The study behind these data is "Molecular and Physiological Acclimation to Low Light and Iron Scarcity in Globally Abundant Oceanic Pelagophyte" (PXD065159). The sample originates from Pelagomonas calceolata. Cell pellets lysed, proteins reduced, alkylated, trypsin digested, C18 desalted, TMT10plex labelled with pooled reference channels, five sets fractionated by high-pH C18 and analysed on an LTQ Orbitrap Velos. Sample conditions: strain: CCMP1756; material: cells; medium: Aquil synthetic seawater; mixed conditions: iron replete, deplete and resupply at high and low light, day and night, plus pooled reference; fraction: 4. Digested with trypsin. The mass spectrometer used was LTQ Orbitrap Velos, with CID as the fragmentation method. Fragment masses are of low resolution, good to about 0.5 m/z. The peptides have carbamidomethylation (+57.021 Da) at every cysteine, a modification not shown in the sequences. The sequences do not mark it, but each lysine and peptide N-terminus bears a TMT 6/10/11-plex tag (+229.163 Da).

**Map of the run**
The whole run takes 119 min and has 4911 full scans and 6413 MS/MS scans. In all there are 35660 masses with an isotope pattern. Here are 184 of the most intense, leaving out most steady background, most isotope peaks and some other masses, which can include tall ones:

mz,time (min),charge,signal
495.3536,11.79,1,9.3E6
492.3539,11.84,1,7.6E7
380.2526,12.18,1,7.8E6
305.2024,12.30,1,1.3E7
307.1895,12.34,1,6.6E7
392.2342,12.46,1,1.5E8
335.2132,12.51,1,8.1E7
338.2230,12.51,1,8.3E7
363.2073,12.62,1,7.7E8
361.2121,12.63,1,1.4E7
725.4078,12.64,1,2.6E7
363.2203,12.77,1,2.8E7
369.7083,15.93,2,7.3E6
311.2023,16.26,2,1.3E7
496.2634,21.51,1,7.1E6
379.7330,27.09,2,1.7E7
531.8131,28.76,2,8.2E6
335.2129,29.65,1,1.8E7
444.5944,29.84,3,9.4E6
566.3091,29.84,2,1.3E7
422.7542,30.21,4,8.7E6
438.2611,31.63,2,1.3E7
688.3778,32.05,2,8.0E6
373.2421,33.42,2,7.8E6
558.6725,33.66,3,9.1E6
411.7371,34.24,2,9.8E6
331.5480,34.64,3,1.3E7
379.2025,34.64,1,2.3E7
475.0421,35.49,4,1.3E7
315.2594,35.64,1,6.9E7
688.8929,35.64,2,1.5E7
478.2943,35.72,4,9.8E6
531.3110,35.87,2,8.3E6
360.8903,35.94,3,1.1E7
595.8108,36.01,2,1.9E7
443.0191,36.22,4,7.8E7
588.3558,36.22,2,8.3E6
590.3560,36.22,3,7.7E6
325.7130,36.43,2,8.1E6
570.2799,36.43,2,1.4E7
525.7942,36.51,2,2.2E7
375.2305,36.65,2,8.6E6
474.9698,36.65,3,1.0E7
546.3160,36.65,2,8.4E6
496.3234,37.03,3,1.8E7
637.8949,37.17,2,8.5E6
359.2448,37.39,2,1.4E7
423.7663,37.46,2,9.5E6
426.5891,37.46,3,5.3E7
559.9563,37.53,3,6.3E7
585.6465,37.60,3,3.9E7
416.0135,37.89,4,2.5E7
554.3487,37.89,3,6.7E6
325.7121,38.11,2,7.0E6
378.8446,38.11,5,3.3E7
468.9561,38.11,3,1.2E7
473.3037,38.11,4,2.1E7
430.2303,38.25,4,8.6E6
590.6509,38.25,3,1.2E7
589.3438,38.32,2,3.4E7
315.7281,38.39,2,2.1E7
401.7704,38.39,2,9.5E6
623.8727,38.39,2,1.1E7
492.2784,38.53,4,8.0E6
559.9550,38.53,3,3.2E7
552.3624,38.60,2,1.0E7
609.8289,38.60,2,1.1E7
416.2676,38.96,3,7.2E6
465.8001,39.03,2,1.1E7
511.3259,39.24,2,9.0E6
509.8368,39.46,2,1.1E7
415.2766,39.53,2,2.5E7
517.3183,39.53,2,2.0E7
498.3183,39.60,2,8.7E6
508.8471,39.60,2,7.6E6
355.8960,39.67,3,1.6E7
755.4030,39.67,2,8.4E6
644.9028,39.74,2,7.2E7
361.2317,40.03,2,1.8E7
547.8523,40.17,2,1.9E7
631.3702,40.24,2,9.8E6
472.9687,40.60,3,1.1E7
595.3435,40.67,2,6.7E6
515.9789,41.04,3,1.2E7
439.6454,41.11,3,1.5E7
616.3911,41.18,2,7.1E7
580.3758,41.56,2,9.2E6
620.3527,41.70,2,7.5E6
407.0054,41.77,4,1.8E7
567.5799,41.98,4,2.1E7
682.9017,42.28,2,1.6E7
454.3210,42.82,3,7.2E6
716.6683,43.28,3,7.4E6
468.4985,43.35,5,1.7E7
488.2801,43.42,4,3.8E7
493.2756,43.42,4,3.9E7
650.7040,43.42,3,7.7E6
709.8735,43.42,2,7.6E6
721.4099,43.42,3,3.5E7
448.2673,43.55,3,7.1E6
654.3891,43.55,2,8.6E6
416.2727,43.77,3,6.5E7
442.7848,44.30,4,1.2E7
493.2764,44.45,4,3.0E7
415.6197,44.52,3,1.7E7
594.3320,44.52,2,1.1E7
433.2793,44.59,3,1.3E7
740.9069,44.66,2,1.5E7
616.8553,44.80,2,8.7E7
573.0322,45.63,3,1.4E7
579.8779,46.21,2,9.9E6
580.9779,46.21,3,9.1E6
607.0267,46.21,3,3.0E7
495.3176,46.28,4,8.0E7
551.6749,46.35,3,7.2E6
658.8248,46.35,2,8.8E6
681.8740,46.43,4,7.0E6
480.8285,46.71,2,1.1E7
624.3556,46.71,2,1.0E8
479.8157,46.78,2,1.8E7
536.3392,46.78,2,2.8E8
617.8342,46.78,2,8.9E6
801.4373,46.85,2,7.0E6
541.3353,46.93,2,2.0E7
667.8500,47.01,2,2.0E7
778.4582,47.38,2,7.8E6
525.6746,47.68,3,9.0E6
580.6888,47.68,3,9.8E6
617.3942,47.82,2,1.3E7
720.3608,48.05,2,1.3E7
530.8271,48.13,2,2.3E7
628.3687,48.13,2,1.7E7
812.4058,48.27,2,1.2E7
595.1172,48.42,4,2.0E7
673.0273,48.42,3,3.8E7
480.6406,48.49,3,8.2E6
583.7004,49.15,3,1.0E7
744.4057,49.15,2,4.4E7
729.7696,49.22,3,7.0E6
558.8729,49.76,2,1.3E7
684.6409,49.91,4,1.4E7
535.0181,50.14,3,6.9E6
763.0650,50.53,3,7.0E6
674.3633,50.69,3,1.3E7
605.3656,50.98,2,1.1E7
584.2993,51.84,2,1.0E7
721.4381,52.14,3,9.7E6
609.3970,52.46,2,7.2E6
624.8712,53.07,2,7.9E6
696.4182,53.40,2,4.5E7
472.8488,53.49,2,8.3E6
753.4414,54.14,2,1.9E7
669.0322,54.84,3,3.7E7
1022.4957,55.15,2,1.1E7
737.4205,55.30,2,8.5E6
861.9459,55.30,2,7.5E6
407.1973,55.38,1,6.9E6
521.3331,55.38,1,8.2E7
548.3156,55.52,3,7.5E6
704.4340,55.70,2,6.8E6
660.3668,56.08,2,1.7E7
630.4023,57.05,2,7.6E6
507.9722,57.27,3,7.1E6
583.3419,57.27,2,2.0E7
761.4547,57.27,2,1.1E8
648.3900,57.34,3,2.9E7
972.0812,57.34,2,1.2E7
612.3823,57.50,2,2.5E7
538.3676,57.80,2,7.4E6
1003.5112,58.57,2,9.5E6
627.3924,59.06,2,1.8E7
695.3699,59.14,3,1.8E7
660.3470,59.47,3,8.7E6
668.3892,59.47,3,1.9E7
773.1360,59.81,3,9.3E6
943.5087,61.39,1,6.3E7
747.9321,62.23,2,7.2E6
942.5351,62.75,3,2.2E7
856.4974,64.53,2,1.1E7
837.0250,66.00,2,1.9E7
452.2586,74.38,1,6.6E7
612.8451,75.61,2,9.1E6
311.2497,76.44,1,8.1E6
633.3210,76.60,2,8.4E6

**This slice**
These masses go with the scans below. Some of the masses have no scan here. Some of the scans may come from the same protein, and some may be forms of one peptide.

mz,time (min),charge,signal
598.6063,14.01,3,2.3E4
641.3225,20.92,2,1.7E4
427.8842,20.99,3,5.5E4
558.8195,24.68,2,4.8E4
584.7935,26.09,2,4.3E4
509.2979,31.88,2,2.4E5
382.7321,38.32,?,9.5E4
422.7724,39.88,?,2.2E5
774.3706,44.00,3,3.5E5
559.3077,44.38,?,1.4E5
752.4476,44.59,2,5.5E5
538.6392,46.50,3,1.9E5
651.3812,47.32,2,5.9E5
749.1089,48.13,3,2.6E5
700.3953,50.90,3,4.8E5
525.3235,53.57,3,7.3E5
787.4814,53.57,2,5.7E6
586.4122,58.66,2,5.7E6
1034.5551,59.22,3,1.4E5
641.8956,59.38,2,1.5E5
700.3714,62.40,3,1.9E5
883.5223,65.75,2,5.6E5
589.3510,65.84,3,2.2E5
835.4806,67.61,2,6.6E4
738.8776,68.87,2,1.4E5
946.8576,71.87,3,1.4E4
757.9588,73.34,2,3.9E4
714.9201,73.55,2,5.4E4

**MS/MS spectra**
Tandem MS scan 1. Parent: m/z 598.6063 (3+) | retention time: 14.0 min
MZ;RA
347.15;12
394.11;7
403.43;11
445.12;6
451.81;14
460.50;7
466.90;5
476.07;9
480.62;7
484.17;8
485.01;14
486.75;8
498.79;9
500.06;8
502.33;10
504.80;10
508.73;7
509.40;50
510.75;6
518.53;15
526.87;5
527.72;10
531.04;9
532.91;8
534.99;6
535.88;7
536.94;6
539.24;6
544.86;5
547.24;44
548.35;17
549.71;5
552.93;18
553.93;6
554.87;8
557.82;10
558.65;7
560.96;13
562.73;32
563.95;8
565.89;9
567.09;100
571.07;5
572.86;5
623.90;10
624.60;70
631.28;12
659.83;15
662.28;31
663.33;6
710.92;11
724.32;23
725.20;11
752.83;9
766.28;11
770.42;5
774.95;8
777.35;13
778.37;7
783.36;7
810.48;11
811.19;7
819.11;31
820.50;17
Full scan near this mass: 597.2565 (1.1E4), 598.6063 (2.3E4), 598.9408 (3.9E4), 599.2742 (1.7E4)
Peak assignments: 347.15 y3, 476.07 y4, 547.24 y5, 662.28 y6, 777.35 y7, 502.33 b4, 631.28 b5, 451.81 b7^2+, 509.40 b8^2+, 567.09 b9^2+, 624.60 b10^2+, 659.83 b11^2+, 724.32 b12^2+, 774.95 b13^2+, 810.48 b14^2+, 770.42 b6-NH3, 548.35 y5 isotope, 663.33 y6 isotope, 778.37 y7 isotope
Possible peptides: {"GASGERDDDDAETAR": "secure"}

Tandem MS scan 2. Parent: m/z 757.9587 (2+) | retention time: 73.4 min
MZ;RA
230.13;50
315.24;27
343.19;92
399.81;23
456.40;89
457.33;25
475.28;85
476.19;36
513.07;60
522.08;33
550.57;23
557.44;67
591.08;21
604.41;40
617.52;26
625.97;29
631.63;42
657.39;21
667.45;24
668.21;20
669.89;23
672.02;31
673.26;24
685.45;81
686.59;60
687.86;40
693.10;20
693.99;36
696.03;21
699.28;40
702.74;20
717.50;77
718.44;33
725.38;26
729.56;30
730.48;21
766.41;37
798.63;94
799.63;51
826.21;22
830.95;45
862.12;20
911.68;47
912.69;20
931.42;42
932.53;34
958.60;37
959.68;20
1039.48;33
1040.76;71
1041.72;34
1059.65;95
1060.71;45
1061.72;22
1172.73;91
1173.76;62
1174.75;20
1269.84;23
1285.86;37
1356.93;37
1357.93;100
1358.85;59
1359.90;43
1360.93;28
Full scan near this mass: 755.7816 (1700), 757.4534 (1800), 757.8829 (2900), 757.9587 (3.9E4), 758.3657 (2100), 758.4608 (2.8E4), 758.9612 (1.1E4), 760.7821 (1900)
Peak assignments: 475.28 y5, 604.41 y6, 717.50 y7, 958.60 y9, 1059.65 y10, 1172.73 y11, 343.19 b1, 456.40 b2, 557.44 b3, 685.45 b4, 798.63 b5, 911.68 b6, 1040.76 b7, 1269.84 b10, 667.45 b4-H2O, 315.24 a1, 476.19 y5 isotope, 718.44 y7 isotope, 799.63 b5 isotope, 912.69 b6 isotope, 959.68 y9 isotope, 1041.72 b7 isotope, 1060.71 y10 isotope, 1173.76 y11 isotope
Possible peptides: {"LLTQLLESAAAR": "secure"}

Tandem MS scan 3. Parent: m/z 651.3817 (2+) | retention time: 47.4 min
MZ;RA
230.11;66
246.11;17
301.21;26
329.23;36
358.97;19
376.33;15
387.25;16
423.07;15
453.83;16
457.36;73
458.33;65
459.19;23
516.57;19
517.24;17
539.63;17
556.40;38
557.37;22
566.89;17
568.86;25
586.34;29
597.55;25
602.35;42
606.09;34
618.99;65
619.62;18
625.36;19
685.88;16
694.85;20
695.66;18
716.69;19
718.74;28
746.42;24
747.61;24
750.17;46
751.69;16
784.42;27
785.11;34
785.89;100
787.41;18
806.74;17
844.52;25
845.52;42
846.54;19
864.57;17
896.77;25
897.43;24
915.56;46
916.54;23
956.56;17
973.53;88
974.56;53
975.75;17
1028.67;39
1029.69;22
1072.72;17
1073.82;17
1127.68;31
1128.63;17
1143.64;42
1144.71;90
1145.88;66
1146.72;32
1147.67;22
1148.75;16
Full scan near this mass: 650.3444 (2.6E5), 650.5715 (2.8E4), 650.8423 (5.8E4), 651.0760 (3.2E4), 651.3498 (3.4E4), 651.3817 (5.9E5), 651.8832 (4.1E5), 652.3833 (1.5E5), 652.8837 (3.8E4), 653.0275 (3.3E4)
Peak assignments: 387.25 y3, 458.33 y4, 586.34 y5, 746.42 y6, 845.52 y7, 973.53 y8, 329.23 b1, 457.36 b2, 556.40 b3, 844.52 b5, 915.56 b6, 1028.67 b7, 1127.68 b8, 956.56 y8-NH3, 897.43 b6-H2O, 301.21 a1, 459.19 y4 isotope, 846.54 y7 isotope, 916.54 b6 isotope, 974.56 y8 isotope, 1029.69 b7 isotope, 1128.63 b8 isotope
Possible peptides: {"VQVCQALVR": "secure"}

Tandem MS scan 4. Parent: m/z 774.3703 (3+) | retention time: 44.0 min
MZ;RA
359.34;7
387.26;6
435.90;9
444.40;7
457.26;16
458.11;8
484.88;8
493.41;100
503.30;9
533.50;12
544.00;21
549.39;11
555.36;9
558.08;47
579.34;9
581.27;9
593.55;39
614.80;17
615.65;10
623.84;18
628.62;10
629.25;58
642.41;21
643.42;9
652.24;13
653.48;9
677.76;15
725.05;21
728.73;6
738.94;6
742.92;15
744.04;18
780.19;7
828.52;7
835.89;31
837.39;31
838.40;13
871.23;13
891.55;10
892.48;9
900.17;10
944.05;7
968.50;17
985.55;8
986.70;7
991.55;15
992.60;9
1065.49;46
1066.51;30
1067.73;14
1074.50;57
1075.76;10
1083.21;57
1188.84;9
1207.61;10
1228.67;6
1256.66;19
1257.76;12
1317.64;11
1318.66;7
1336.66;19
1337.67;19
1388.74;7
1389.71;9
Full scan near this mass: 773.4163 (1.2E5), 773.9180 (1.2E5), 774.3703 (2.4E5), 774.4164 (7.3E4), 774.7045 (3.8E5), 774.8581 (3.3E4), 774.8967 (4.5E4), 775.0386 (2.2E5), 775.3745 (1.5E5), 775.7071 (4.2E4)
Peak assignments: 581.27 y5, 652.24 y6, 837.39 y8, 484.88 y9^2+, 1065.49 y10, 533.50 y10^2+, 1207.61 y12, 1336.66 y13, 503.30 b2, 435.90 b5^2+, 985.55 b6, 493.41 b6^2+, 558.08 b7^2+, 593.55 b8^2+, 1256.66 b9, 629.25 b9^2+, 677.76 b10^2+, 742.92 b11^2+, 835.89 b13^2+, 871.23 b14^2+, 642.41 b3-NH3, 1228.67 a9, 968.50 y9 or b6-NH3, 643.42 b3-NH3 isotope, 838.40 y8 isotope, 1066.51 y10 isotope, 1257.76 b9 isotope, 1337.67 y13 isotope
Possible peptides: {"CIRPNDEAAPMGQAGSFDR": "secure"}

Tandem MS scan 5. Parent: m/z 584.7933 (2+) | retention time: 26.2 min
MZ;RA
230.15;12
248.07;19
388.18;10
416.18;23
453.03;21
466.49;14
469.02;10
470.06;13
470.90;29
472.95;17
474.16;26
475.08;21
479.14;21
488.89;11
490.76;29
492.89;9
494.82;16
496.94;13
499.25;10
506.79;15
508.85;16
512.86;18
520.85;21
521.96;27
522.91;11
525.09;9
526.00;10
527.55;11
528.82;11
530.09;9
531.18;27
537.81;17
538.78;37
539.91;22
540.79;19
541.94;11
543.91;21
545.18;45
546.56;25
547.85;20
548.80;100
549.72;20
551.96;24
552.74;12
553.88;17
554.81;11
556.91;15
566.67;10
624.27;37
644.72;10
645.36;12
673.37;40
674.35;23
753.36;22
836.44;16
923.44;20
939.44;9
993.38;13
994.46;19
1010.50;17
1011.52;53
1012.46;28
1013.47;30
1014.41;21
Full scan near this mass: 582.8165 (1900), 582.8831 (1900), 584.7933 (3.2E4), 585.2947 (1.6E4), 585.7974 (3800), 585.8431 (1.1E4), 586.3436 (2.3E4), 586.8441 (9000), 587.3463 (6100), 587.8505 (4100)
Peak assignments: 624.27 y5, 753.36 y6, 416.18 b2, 545.18 b3, 673.37 b4, 836.44 b5, 923.44 b6, 994.46 b7, 388.18 a2, 674.35 b4 isotope
Possible peptides: {"GEEQYSAR": "secure"}

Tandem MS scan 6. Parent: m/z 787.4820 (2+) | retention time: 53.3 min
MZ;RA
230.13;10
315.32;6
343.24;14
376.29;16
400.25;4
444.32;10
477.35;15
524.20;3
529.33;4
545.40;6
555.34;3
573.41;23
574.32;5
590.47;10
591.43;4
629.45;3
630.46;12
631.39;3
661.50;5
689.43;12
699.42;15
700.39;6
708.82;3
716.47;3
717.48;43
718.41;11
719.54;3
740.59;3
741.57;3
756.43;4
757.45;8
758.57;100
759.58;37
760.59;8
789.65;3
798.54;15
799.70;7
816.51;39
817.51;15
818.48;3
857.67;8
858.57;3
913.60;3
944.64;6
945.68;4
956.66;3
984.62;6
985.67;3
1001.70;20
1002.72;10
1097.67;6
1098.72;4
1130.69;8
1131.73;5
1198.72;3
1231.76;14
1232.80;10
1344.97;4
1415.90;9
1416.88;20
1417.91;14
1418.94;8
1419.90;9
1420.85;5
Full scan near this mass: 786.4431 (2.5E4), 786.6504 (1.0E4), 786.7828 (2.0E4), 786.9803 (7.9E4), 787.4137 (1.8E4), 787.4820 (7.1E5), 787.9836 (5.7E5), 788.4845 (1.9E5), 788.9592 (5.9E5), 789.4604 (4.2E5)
Peak assignments: 376.29 y1, 477.35 y2, 590.47 y3, 661.50 y4, 758.57 y5, 857.67 y6, 944.64 y7, 1001.70 y8, 1130.69 y9, 1231.76 y10, 343.24 b1, 444.32 b2, 573.41 b3, 630.46 b4, 717.48 b5, 816.51 b6, 913.60 b7, 1097.67 b9, 1198.72 b10, 740.59 y5-H2O, 555.34 b3-H2O, 699.42 b5-H2O, 798.54 b6-H2O, 315.32 a1, 545.40 a3, 689.43 a5, 956.66 a8, 574.32 b3 isotope, 591.43 y3 isotope, 631.39 b4 isotope, 700.39 b5-H2O isotope, 718.41 b5 isotope, 759.58 y5 isotope, 799.70 b6-H2O isotope, 817.51 b6 isotope, 858.57 y6 isotope, 945.68 y7 isotope, 1002.72 y8 isotope, 1098.72 b9 isotope, 1131.73 y9 isotope, 1232.80 y10 isotope
Possible peptides: {"LTEGSVPALTK": "secure"}

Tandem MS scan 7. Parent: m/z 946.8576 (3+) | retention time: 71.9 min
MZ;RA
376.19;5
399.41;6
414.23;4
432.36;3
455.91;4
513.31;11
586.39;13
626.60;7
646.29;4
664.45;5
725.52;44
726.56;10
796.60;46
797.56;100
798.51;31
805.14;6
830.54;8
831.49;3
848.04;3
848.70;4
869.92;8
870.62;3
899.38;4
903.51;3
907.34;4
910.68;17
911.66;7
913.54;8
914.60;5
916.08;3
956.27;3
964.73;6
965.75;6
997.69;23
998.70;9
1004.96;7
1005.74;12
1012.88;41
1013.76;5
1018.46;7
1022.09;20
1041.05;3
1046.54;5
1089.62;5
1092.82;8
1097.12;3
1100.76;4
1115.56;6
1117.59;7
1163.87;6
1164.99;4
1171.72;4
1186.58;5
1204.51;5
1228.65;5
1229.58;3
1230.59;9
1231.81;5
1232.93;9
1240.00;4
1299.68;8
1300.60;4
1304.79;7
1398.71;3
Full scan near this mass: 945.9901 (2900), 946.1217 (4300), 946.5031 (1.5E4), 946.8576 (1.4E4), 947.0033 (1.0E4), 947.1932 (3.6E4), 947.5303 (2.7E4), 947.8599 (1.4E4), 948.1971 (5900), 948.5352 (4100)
Peak assignments: 376.19 y1, 586.39 y3, 797.56 y5, 910.68 y6, 997.69 y7, 414.23 b2, 513.31 b3, 626.60 b4, 725.52 b5, 796.60 b6, 964.73 b8, 1092.82 b10, 848.04 b16^2+, 1012.88 b19-H2O^2+, 726.56 b5 isotope, 798.51 y5 isotope, 911.66 y6 isotope, 998.70 y7 isotope
Possible peptides: {"AIVLVAPAGAADEDDGFSLPNPLK": "secure"}

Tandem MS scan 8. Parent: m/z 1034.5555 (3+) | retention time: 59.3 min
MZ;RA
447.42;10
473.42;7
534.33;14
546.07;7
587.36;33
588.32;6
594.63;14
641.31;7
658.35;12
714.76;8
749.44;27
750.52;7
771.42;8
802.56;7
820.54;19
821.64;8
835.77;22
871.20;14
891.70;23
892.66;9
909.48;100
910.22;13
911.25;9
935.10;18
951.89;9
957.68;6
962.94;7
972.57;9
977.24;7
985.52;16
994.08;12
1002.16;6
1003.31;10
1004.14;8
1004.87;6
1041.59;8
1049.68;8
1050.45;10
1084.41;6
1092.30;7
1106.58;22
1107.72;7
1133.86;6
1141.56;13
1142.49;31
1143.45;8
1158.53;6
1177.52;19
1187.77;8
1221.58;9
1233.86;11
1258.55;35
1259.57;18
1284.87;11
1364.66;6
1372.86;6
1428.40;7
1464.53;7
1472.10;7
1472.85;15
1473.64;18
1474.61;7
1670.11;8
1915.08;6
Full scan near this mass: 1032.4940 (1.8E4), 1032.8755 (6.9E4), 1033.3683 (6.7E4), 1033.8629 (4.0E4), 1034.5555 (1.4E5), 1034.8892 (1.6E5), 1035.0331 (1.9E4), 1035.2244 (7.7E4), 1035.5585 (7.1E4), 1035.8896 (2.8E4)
Peak assignments: 447.42 y2, 534.33 y3, 749.44 y5, 820.54 y6, 891.70 y7, 1233.86 y10, 1915.08 y17, 1258.55 y22^2+, 587.36 b3, 658.35 b4, 1187.77 b8, 594.63 b8^2+, 771.42 b12^2+, 835.77 b13^2+, 871.20 b14^2+, 935.10 b15^2+, 985.52 b16^2+, 1049.68 b17^2+, 1141.56 b19^2+, 1177.52 b20^2+, 1284.87 b22^2+, 802.56 y6-H2O, 588.32 b3 isotope, 750.52 y5 isotope, 821.64 y6 isotope, 892.66 y7 isotope
Possible peptides: {"ELDAEERDLGALQAQTQLAASQSAK": "secure"}

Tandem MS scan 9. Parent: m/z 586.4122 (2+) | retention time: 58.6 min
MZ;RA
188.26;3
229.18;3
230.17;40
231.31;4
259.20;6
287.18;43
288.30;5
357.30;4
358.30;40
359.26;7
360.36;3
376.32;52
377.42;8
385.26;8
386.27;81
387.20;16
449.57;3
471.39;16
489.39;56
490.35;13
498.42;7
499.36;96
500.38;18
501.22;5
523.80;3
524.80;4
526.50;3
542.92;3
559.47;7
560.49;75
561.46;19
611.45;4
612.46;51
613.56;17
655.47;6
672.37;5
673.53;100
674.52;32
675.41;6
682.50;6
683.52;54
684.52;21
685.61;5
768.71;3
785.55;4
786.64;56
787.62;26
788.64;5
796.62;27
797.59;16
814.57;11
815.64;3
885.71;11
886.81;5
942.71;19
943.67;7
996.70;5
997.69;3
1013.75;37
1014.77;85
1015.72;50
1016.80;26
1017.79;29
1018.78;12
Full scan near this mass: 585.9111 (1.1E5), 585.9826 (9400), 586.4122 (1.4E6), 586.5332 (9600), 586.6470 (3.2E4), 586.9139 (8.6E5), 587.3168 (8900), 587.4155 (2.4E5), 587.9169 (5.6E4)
Peak assignments: 376.32 y1, 489.39 y2, 560.49 y3, 673.53 y4, 786.64 y5, 885.71 y6, 287.18 b1, 386.27 b2, 499.36 b3, 612.46 b4, 683.52 b5, 796.62 b6, 259.20 a1, 358.30 a2, 471.39 a3 or y2-H2O, 377.42 y1 isotope, 387.20 b2 isotope, 490.35 y2 isotope, 500.38 b3 isotope, 561.46 y3 isotope, 613.56 b4 isotope, 674.52 y4 isotope, 684.52 b5 isotope, 787.62 y5 isotope, 797.59 b6 isotope, 886.81 y6 isotope
Possible peptides: {"GVILALK": "secure"}

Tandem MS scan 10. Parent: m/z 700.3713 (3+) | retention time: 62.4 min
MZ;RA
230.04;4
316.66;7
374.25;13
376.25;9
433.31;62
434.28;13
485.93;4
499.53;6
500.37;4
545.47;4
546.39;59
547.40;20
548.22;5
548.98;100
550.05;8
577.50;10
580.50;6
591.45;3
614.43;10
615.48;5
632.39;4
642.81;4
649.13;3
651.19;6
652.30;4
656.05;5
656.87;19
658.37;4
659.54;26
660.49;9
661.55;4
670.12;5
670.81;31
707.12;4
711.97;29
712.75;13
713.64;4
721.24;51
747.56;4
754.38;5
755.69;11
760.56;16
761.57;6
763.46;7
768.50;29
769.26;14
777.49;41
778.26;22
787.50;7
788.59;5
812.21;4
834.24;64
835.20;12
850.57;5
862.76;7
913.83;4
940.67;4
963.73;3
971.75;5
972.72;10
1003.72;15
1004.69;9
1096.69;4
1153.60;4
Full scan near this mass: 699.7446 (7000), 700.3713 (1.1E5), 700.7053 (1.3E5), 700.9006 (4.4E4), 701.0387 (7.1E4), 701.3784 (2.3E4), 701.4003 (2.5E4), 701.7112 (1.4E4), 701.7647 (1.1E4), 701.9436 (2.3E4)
Peak assignments: 376.25 y1, 433.31 y2, 546.39 y3, 659.54 y4, 760.56 y5, 1003.72 y7, 632.39 b3, 374.25 b4^2+, 548.98 b7^2+, 1153.60 b8, 577.50 b8^2+, 721.24 b10^2+, 777.49 b11^2+, 834.24 b12^2+, 614.43 b3-H2O, 711.97 b10-H2O^2+, 768.50 b11-H2O^2+, 434.28 y2 isotope, 547.40 y3 isotope, 615.48 b3-H2O isotope, 660.49 y4 isotope, 761.57 y5 isotope, 1004.69 y7 isotope
Possible peptides: {"RMDDAYDGWTILGK": "secure"}

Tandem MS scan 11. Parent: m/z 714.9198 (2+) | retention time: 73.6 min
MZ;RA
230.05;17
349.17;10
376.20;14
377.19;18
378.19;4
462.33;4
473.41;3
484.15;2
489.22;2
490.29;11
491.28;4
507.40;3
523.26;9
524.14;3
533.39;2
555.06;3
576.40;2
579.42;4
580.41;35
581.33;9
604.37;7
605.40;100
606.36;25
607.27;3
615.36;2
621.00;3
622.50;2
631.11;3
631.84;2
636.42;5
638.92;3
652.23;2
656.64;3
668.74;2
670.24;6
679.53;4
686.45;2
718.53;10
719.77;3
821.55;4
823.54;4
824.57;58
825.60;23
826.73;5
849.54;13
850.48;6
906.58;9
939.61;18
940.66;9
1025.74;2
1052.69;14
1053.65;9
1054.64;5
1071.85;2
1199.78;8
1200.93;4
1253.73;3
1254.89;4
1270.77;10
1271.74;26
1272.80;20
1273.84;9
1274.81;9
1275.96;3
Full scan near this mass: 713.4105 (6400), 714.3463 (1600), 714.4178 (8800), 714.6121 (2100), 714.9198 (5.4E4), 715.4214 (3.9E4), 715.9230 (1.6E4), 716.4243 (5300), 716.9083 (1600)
Peak assignments: 376.20 y1, 523.26 y2, 580.41 y3, 824.57 y5, 939.61 y6, 1052.69 y7, 377.19 b1, 490.29 b2, 605.40 b3, 718.53 b4, 849.54 b5, 906.58 b6, 1053.65 b7, 349.17 a1, 462.33 a2, 821.55 a5, 378.19 b1 isotope, 491.28 b2 isotope, 524.14 y2 isotope, 581.33 y3 isotope, 606.36 b3 isotope, 825.60 y5 isotope, 850.48 b5 isotope, 940.66 y6 isotope, 1054.64 b7 isotope
Possible peptides: {"FLDLMGFK": "secure"}

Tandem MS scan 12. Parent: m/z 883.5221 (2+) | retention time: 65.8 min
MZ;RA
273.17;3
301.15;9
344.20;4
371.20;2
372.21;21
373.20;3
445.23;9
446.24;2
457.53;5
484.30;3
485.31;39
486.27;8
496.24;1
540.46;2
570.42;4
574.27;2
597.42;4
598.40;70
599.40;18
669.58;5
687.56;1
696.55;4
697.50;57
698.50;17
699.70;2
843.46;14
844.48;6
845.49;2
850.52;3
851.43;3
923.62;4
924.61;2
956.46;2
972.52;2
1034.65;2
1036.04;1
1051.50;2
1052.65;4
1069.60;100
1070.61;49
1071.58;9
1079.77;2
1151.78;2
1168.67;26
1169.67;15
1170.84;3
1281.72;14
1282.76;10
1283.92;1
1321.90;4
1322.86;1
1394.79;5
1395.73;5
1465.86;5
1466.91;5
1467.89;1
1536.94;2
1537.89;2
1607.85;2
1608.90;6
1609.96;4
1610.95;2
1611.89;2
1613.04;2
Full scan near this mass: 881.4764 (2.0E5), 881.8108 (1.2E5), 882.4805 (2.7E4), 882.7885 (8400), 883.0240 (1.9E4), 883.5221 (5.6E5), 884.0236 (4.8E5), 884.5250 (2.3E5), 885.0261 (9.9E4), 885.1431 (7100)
Peak assignments: 445.23 y5, 574.27 y6, 843.46 y9, 972.52 y10, 1069.60 y11, 1168.67 y12, 1281.72 y13, 1394.79 y14, 1465.86 y15, 301.15 b1, 372.21 b2, 485.31 b3, 598.40 b4, 697.50 b5, 923.62 b7, 1079.77 b9, 1321.90 b11, 1051.50 y11-H2O, 1052.65 y11-NH3, 273.17 a1, 344.20 a2, 570.42 a4, 669.58 a5, 373.20 b2 isotope, 446.24 y5 isotope, 486.27 b3 isotope, 599.40 b4 isotope, 698.50 b5 isotope, 844.48 y9 isotope, 924.61 b7 isotope, 1070.61 y11 isotope, 1169.67 y12 isotope, 1282.76 y13 isotope, 1322.86 b11 isotope, 1395.73 y14 isotope, 1466.91 y15 isotope
Possible peptides: {"AALLVPEGVLEGAAAR": "secure"}

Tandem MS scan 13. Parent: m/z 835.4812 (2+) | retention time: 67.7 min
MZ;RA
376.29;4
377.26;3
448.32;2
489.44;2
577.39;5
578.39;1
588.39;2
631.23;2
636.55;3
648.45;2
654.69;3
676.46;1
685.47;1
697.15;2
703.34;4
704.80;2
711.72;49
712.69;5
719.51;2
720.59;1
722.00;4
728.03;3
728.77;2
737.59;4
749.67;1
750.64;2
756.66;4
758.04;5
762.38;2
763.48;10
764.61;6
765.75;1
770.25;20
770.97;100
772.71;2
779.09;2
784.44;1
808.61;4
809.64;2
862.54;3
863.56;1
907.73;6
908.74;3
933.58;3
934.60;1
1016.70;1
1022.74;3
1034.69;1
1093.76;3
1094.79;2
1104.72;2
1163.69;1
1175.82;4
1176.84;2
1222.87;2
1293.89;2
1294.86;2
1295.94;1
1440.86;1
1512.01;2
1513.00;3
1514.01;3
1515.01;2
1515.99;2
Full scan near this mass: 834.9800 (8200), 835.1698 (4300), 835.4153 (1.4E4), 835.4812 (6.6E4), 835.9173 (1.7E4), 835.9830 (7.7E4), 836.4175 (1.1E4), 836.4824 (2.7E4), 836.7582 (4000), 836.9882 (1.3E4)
Peak assignments: 376.29 y1, 489.44 y2, 636.55 y3, 737.59 y4, 808.61 y5, 907.73 y6, 1022.74 y7, 1093.76 y8, 577.39 b3, 648.45 b4, 763.48 b5, 862.54 b6, 933.58 b7, 1294.86 b10, 578.39 b3 isotope, 764.61 b5 isotope, 809.64 y5 isotope, 863.56 b6 isotope, 908.74 y6 isotope, 934.60 b7 isotope, 1094.79 y8 isotope, 1295.94 b10 isotope
Possible peptides: {"FAEADVATFLK": "secure"}

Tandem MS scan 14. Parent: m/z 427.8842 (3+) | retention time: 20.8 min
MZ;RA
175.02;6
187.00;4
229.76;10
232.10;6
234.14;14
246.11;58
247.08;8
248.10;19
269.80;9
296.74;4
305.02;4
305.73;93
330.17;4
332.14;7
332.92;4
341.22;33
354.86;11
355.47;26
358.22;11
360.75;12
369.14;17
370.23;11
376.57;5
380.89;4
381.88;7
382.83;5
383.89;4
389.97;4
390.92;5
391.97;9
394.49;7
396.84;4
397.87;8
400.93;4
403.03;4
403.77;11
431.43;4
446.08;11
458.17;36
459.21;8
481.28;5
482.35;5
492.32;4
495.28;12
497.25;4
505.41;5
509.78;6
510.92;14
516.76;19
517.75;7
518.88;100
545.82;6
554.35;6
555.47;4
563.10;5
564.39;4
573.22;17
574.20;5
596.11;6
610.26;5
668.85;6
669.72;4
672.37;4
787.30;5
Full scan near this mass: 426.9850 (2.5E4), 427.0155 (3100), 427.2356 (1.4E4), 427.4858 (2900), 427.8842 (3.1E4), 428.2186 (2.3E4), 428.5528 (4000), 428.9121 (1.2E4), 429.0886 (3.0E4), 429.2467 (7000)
Peak assignments: 175.02 y1, 246.11 y2, 458.17 y4, 229.76 y4^2+, 573.22 y5, 672.37 y6, 787.30 y7, 358.22 b2, 495.28 b3, 248.10 b3^2+, 610.26 b4, 305.73 b4^2+, 355.47 b5^2+, 518.88 b8^2+, 554.35 b9^2+, 403.77 b6-H2O^2+, 330.17 a2, 459.21 y4 isotope, 574.20 y5 isotope
Possible peptides: {"AGHDVDPDAR": "secure"}

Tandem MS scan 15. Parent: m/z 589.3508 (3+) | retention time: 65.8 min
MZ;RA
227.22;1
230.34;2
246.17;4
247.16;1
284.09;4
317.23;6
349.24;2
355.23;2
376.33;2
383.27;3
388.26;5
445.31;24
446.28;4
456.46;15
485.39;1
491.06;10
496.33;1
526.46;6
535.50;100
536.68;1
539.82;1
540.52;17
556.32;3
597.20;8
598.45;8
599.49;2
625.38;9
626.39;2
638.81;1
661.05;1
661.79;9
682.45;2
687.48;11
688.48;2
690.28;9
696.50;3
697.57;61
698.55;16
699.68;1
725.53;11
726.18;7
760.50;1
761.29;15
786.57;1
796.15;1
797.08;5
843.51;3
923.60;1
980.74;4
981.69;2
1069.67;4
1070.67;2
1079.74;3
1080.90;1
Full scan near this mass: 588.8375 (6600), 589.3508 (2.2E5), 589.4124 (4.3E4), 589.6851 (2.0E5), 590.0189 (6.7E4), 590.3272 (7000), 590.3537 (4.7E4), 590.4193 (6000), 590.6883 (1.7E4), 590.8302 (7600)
Same neutral mass as scan 12, at another charge and at about the same time. The peaks in common include that scan's b3, b4, b5, b7, b9, y5, y9 and y11.
Peak assignments: 246.17 y2, 317.23 y3, 388.26 y4, 445.31 y5, 687.48 y7, 843.51 y9, 1069.67 y11, 535.50 y11^2+, 485.39 b3, 598.45 b4, 697.57 b5, 923.60 b7, 980.74 b8, 491.06 b8^2+, 1079.74 b9, 540.52 b9^2+, 597.20 b10^2+, 661.79 b11^2+, 690.28 b12^2+, 725.53 b13^2+, 761.29 b14^2+, 556.32 y6-H2O, 526.46 y11-H2O^2+, 446.28 y5 isotope, 599.49 b4 isotope, 688.48 y7 isotope, 698.55 b5 isotope, 981.69 b8 isotope, 1070.67 y11 isotope, 1080.90 b9 isotope
Possible peptides: {"AALLVPEGVLEGAAAR": "secure"}

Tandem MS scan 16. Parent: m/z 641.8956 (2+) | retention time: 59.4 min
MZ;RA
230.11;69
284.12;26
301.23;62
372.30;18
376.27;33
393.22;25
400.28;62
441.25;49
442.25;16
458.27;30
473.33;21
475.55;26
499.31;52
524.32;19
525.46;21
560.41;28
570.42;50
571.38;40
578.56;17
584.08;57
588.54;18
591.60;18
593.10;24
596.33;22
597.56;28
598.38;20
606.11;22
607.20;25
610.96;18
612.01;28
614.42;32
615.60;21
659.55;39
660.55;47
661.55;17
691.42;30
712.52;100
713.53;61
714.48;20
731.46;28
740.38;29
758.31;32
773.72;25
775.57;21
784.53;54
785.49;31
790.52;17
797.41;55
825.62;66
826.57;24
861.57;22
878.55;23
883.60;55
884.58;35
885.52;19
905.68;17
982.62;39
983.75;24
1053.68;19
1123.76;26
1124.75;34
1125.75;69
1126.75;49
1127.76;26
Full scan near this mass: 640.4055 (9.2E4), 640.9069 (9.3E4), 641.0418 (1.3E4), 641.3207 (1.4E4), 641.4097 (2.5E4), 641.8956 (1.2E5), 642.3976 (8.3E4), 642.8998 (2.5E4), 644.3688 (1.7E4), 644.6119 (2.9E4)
Peak assignments: 458.27 y3, 571.38 y4, 784.53 y7, 883.60 y8, 982.62 y9, 301.23 b1, 400.28 b2, 499.31 b3, 570.42 b4, 712.52 b6, 825.62 b7, 372.30 a2, 785.49 y7 isotope, 826.57 b7 isotope, 884.58 y8 isotope, 983.75 y9 isotope
Possible peptides: {"AVVAAALPWR": "probable"}

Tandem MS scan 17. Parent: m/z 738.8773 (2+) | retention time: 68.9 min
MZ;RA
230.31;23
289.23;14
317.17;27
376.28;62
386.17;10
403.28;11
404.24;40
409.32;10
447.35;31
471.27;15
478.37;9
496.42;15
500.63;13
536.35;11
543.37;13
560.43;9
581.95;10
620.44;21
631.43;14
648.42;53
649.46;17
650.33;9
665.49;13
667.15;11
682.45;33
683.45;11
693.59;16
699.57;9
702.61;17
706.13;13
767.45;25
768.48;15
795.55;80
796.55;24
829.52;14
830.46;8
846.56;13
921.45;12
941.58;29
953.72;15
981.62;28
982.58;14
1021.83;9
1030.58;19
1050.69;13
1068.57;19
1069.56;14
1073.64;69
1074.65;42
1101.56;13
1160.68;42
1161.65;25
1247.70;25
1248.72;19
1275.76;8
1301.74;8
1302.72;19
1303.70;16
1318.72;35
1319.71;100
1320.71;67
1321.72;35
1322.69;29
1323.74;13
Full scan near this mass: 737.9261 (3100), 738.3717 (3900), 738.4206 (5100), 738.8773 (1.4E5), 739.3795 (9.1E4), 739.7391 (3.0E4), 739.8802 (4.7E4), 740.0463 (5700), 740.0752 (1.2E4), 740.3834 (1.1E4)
Peak assignments: 409.32 y3, 496.42 y4, 682.45 y5, 829.52 y6, 1073.64 y8, 1160.68 y9, 317.17 b1, 404.24 b2, 648.42 b4, 795.55 b5, 981.62 b6, 1068.57 b7, 1302.72 b9, 478.37 y4-H2O, 1050.69 b7-H2O, 289.23 a1, 376.28 a2, 620.44 a4, 649.46 b4 isotope, 683.45 y5 isotope, 796.55 b5 isotope, 830.46 y6 isotope, 982.58 b6 isotope, 1069.56 b7 isotope, 1074.65 y8 isotope, 1161.65 y9 isotope, 1303.70 b9 isotope
Possible peptides: {"SSPFFWSFSR": "secure"}

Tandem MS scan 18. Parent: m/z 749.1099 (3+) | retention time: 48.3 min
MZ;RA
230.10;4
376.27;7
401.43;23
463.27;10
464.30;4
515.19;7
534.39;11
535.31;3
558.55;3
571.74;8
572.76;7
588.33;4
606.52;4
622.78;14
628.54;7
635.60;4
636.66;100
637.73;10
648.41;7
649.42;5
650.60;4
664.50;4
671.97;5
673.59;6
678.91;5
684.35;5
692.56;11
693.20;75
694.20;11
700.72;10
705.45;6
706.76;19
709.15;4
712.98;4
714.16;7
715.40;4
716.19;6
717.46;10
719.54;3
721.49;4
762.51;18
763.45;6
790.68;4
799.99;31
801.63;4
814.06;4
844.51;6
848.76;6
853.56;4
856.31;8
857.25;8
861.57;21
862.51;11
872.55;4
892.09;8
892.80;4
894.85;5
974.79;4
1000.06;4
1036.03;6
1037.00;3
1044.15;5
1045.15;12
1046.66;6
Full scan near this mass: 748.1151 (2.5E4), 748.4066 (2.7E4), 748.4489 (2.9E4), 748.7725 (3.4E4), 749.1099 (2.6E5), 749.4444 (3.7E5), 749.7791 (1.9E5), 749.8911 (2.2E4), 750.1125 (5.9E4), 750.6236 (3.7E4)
Peak assignments: 376.27 y1, 463.27 y2, 534.39 y3, 648.41 y4, 762.51 y5, 861.57 y6, 801.63 b3, 401.43 b3^2+, 571.74 b6^2+, 636.66 b7^2+, 693.20 b8^2+, 892.09 b12^2+, 844.51 y6-NH3, 464.30 y2 isotope, 535.31 y3 isotope, 763.45 y5 isotope, 862.51 y6 isotope
Possible peptides: {"VKDLNNEIVNNASK": "secure"}

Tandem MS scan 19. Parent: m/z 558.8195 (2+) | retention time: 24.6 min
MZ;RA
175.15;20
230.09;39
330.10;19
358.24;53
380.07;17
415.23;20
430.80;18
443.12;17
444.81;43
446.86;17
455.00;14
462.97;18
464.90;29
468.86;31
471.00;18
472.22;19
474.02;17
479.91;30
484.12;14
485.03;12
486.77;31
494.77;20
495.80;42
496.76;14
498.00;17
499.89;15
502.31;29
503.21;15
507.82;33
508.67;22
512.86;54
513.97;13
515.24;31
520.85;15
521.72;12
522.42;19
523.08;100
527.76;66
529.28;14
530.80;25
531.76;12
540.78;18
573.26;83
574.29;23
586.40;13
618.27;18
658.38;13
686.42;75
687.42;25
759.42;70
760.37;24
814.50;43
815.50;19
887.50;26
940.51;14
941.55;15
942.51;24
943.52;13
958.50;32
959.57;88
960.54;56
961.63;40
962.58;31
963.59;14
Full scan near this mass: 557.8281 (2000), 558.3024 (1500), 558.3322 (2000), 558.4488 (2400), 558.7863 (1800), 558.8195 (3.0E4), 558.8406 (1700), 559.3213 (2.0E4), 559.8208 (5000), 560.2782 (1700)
Peak assignments: 175.15 y1, 759.42 y7, 358.24 b1, 415.23 b2, 502.31 b3, 573.26 b4, 686.42 b5, 814.50 b6, 942.51 b7, 658.38 a5, 574.29 b4 isotope, 687.42 b5 isotope, 760.37 y7 isotope, 815.50 b6 isotope, 943.52 b7 isotope
Possible peptides: {"QGSALQQR": "secure"}

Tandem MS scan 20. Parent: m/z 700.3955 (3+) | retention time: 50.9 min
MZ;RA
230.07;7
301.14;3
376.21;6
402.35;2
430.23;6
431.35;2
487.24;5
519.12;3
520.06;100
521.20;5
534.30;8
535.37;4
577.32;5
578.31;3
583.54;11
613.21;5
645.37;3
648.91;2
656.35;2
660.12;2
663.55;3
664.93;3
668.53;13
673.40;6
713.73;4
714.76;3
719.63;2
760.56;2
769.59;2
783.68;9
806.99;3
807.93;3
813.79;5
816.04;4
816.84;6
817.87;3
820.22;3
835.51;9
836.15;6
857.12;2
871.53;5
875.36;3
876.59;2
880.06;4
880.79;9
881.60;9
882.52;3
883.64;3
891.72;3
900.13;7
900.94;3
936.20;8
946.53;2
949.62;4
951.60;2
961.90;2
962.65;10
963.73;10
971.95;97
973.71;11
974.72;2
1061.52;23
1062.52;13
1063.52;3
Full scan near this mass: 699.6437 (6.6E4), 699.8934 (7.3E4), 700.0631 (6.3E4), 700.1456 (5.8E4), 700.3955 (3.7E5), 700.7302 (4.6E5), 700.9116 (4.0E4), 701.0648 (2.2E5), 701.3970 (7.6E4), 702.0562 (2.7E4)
Peak assignments: 376.21 y1, 534.30 y3, 520.06 y5^2+, 577.32 y6^2+, 663.55 y8^2+, 806.99 y10^2+, 835.51 y11^2+, 900.13 y12^2+, 301.14 b1, 430.23 b2, 487.24 b3, 673.40 b4, 875.36 b6, 946.53 b7, 1061.52 b8, 783.68 b10^2+, 431.35 b2 isotope, 1062.52 b8 isotope
Possible peptides: {"AEGWTTADFKGTK": "secure"}

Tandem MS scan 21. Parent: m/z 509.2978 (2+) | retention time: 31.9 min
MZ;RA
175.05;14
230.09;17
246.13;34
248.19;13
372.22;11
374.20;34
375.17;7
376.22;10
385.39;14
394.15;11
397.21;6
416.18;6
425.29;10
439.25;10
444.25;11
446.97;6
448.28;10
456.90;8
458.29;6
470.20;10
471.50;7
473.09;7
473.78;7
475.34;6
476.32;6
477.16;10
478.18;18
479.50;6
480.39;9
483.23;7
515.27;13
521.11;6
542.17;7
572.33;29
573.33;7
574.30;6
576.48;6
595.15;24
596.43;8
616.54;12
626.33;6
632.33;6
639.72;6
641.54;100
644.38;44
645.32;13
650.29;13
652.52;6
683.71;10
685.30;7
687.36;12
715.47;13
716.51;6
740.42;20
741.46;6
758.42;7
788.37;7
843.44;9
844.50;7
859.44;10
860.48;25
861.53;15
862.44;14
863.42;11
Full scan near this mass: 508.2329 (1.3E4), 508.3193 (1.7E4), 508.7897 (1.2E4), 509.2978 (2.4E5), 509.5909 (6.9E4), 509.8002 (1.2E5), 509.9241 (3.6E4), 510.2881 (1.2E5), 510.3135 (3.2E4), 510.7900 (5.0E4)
Peak assignments: 175.05 y1, 374.20 y3, 687.36 y6, 444.25 b2, 515.27 b3, 644.38 b4, 715.47 b5, 843.44 b6, 626.33 b4-H2O, 375.17 y3 isotope, 645.32 b4 isotope, 716.51 b5 isotope
Possible peptides: {"TLAEAQR": "favoured"}

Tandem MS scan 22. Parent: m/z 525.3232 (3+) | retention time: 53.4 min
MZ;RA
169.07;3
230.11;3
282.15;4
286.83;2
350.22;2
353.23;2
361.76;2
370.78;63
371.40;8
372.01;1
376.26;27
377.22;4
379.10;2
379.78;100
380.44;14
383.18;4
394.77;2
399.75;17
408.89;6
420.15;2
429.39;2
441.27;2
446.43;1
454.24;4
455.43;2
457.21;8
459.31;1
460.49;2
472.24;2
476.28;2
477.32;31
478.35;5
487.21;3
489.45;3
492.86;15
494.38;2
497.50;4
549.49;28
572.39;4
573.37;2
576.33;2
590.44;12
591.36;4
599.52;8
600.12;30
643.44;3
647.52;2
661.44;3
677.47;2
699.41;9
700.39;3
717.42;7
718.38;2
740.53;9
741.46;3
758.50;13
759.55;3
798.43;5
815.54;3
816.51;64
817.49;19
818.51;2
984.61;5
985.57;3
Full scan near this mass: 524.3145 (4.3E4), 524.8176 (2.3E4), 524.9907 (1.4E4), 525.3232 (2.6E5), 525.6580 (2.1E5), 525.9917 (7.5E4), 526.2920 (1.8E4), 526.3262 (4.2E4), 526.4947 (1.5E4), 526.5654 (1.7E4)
The same neutral mass as scan 6, at another charge and at about the same time. The peaks in common include that scan's b5, b6, y1, y2, y3, y4 and y5.
Peak assignments: 376.26 y1, 477.32 y2, 590.44 y3, 661.44 y4, 758.50 y5, 379.78 y5^2+, 429.39 y6^2+, 717.42 b5, 816.51 b6, 408.89 b6^2+, 984.61 b8, 549.49 b9^2+, 600.12 b10^2+, 572.39 y3-H2O, 643.44 y4-H2O, 740.53 y5-H2O, 370.78 y5-H2O^2+, 699.41 b5-H2O, 350.22 b5-H2O^2+, 798.43 b6-H2O, 399.75 b6-H2O^2+, 377.22 y1 isotope, 478.35 y2 isotope, 591.36 y3 isotope, 700.39 b5-H2O isotope, 718.38 b5 isotope, 759.55 y5 isotope, 817.49 b6 isotope, 985.57 b8 isotope
Possible peptides: {"LTEGSVPALTK": "secure"}

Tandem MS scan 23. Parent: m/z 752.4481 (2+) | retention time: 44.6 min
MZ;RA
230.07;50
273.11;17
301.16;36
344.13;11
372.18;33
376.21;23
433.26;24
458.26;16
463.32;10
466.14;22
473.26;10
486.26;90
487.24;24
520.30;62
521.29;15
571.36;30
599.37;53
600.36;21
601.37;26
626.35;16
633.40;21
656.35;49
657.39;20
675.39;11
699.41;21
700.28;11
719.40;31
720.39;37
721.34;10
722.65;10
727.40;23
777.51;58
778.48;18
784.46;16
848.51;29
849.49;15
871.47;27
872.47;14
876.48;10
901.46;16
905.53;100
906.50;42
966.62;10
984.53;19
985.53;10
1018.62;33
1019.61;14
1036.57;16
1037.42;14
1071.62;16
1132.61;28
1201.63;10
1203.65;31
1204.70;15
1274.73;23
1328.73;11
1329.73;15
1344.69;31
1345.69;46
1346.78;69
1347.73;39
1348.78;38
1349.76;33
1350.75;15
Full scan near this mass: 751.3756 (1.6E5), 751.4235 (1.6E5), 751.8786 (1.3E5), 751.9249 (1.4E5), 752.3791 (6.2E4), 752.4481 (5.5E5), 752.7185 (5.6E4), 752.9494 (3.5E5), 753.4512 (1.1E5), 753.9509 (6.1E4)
Peak assignments: 376.21 y1, 433.26 y2, 520.30 y3, 633.40 y4, 720.39 y5, 777.51 y6, 848.51 y7, 905.53 y8, 1018.62 y9, 1132.61 y10, 1203.65 y11, 301.16 b1, 372.18 b2, 486.26 b3, 599.37 b4, 656.35 b5, 727.40 b6, 784.46 b7, 871.47 b8, 984.53 b9, 1071.62 b10, 966.62 b9-H2O, 273.11 a1, 344.13 a2, 458.26 a3, 571.36 a4, 699.41 a6, 487.24 b3 isotope, 521.29 y3 isotope, 600.36 b4 isotope, 657.39 b5 isotope, 721.34 y5 isotope, 778.48 y6 isotope, 849.49 y7 isotope, 872.47 b8 isotope, 906.50 y8 isotope, 985.53 b9 isotope, 1019.61 y9 isotope, 1204.70 y11 isotope
Possible peptides: {"AANLGAGSISGK": "secure"}

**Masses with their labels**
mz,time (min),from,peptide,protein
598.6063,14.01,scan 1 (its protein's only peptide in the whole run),GASGERDDDDAETAR,UMP/CMP kinase (A0A8J2X5M5) (rests on one peptide)
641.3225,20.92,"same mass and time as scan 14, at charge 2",AGHDVDPDAR,Myosin motor domain-containing protein (A0A8J2WZ95)
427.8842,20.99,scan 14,AGHDVDPDAR,Myosin motor domain-containing protein (A0A8J2WZ95)
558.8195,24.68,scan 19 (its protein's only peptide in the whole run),QGSALQQR,Protein kinase domain-containing protein (A0A8J2SAF6) (rests on one peptide)
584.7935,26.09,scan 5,GEEQYSAR,Cilia- and flagella-associated protein 58 central coiled coil domain-containing protein (A0A8J2SZE5)
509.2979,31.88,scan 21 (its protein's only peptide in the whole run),TLAEAQR (uncertain),"Cns1/TTC4 wheel domain-containing protein (A0A7S4ECU4), if the peptide is right (rests on one peptide)"
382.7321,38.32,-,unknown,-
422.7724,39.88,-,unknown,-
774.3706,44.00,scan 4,CIRPNDEAAPMGQAGSFDR,Myosin motor domain-containing protein (A0A8J2WZ95)
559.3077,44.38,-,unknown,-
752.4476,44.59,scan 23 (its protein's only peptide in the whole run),AANLGAGSISGK,PsbP C-terminal domain-containing protein (A0A7S3ZLF8) (rests on one peptide)
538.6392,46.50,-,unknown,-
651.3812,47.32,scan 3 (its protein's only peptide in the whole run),VQVCQALVR,Uncharacterized protein (A0A8J2WZI0) (rests on one peptide)
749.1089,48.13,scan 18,VKDLNNEIVNNASK,Cilia- and flagella-associated protein 58 central coiled coil domain-containing protein (A0A8J2SZE5)
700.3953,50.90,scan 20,AEGWTTADFKGTK,Uncharacterized protein (A0A8J2WSR5)
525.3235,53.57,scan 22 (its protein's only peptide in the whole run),LTEGSVPALTK,Uncharacterized protein (A0A8J2SSN6) (rests on one peptide)
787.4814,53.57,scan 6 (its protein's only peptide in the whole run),LTEGSVPALTK,Uncharacterized protein (A0A8J2SSN6) (rests on one peptide)
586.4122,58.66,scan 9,GVILALK,Integrin alpha-2 domain-containing protein (A0A8J2X0J0)
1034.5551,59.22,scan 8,ELDAEERDLGALQAQTQLAASQSAK,Cilia- and flagella-associated protein 58 central coiled coil domain-containing protein (A0A8J2SZE5)
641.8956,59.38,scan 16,AVVAAALPWR,Myosin motor domain-containing protein (A0A8J2WZ95)
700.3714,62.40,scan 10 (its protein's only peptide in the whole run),RMDDAYDGWTILGK,Rubisco accumulation factor 1 C-terminal domain-containing protein (A0A7S4A6Y5) (rests on one peptide)
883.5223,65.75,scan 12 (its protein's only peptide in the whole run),AALLVPEGVLEGAAAR,PFU domain-containing protein (A0A7S4A5N3) (rests on one peptide)
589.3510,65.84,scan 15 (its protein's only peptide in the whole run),AALLVPEGVLEGAAAR,PFU domain-containing protein (A0A7S4A5N3) (rests on one peptide)
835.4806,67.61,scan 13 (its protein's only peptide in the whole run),FAEADVATFLK,CKK domain-containing protein (A0A8J2S9R3) (rests on one peptide)
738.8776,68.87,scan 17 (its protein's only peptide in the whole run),SSPFFWSFSR,Plastid lipid-associated protein/fibrillin conserved domain-containing protein (A0A8J2SQR9) (rests on one peptide)
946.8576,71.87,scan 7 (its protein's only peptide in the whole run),AIVLVAPAGAADEDDGFSLPNPLK,Protein kinase domain-containing protein (A0A8J2SYW7) (rests on one peptide)
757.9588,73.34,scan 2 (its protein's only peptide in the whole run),LLTQLLESAAAR,N-acetyltransferase domain-containing protein (A0A8J2SI47) (rests on one peptide)
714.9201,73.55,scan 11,FLDLMGFK,SAP domain-containing protein (A0A8J2SVI2)

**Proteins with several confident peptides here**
- Scans 4, 14 and 16: 3 peptides of Myosin motor domain-containing protein (PECAL_4P17010, A0A8J2WZ95). These scans cover residues 667-685, 783-792 and 1204-1213 of its 1296 residues.
- Scans 5, 8 and 18: 3 peptides of Cilia- and flagella-associated protein 58 central coiled coil domain-containing protein (PECAL_6P05910, A0A8J2SZE5). These scans cover residues 78-91, 655-662 and 852-876 of its 887 residues.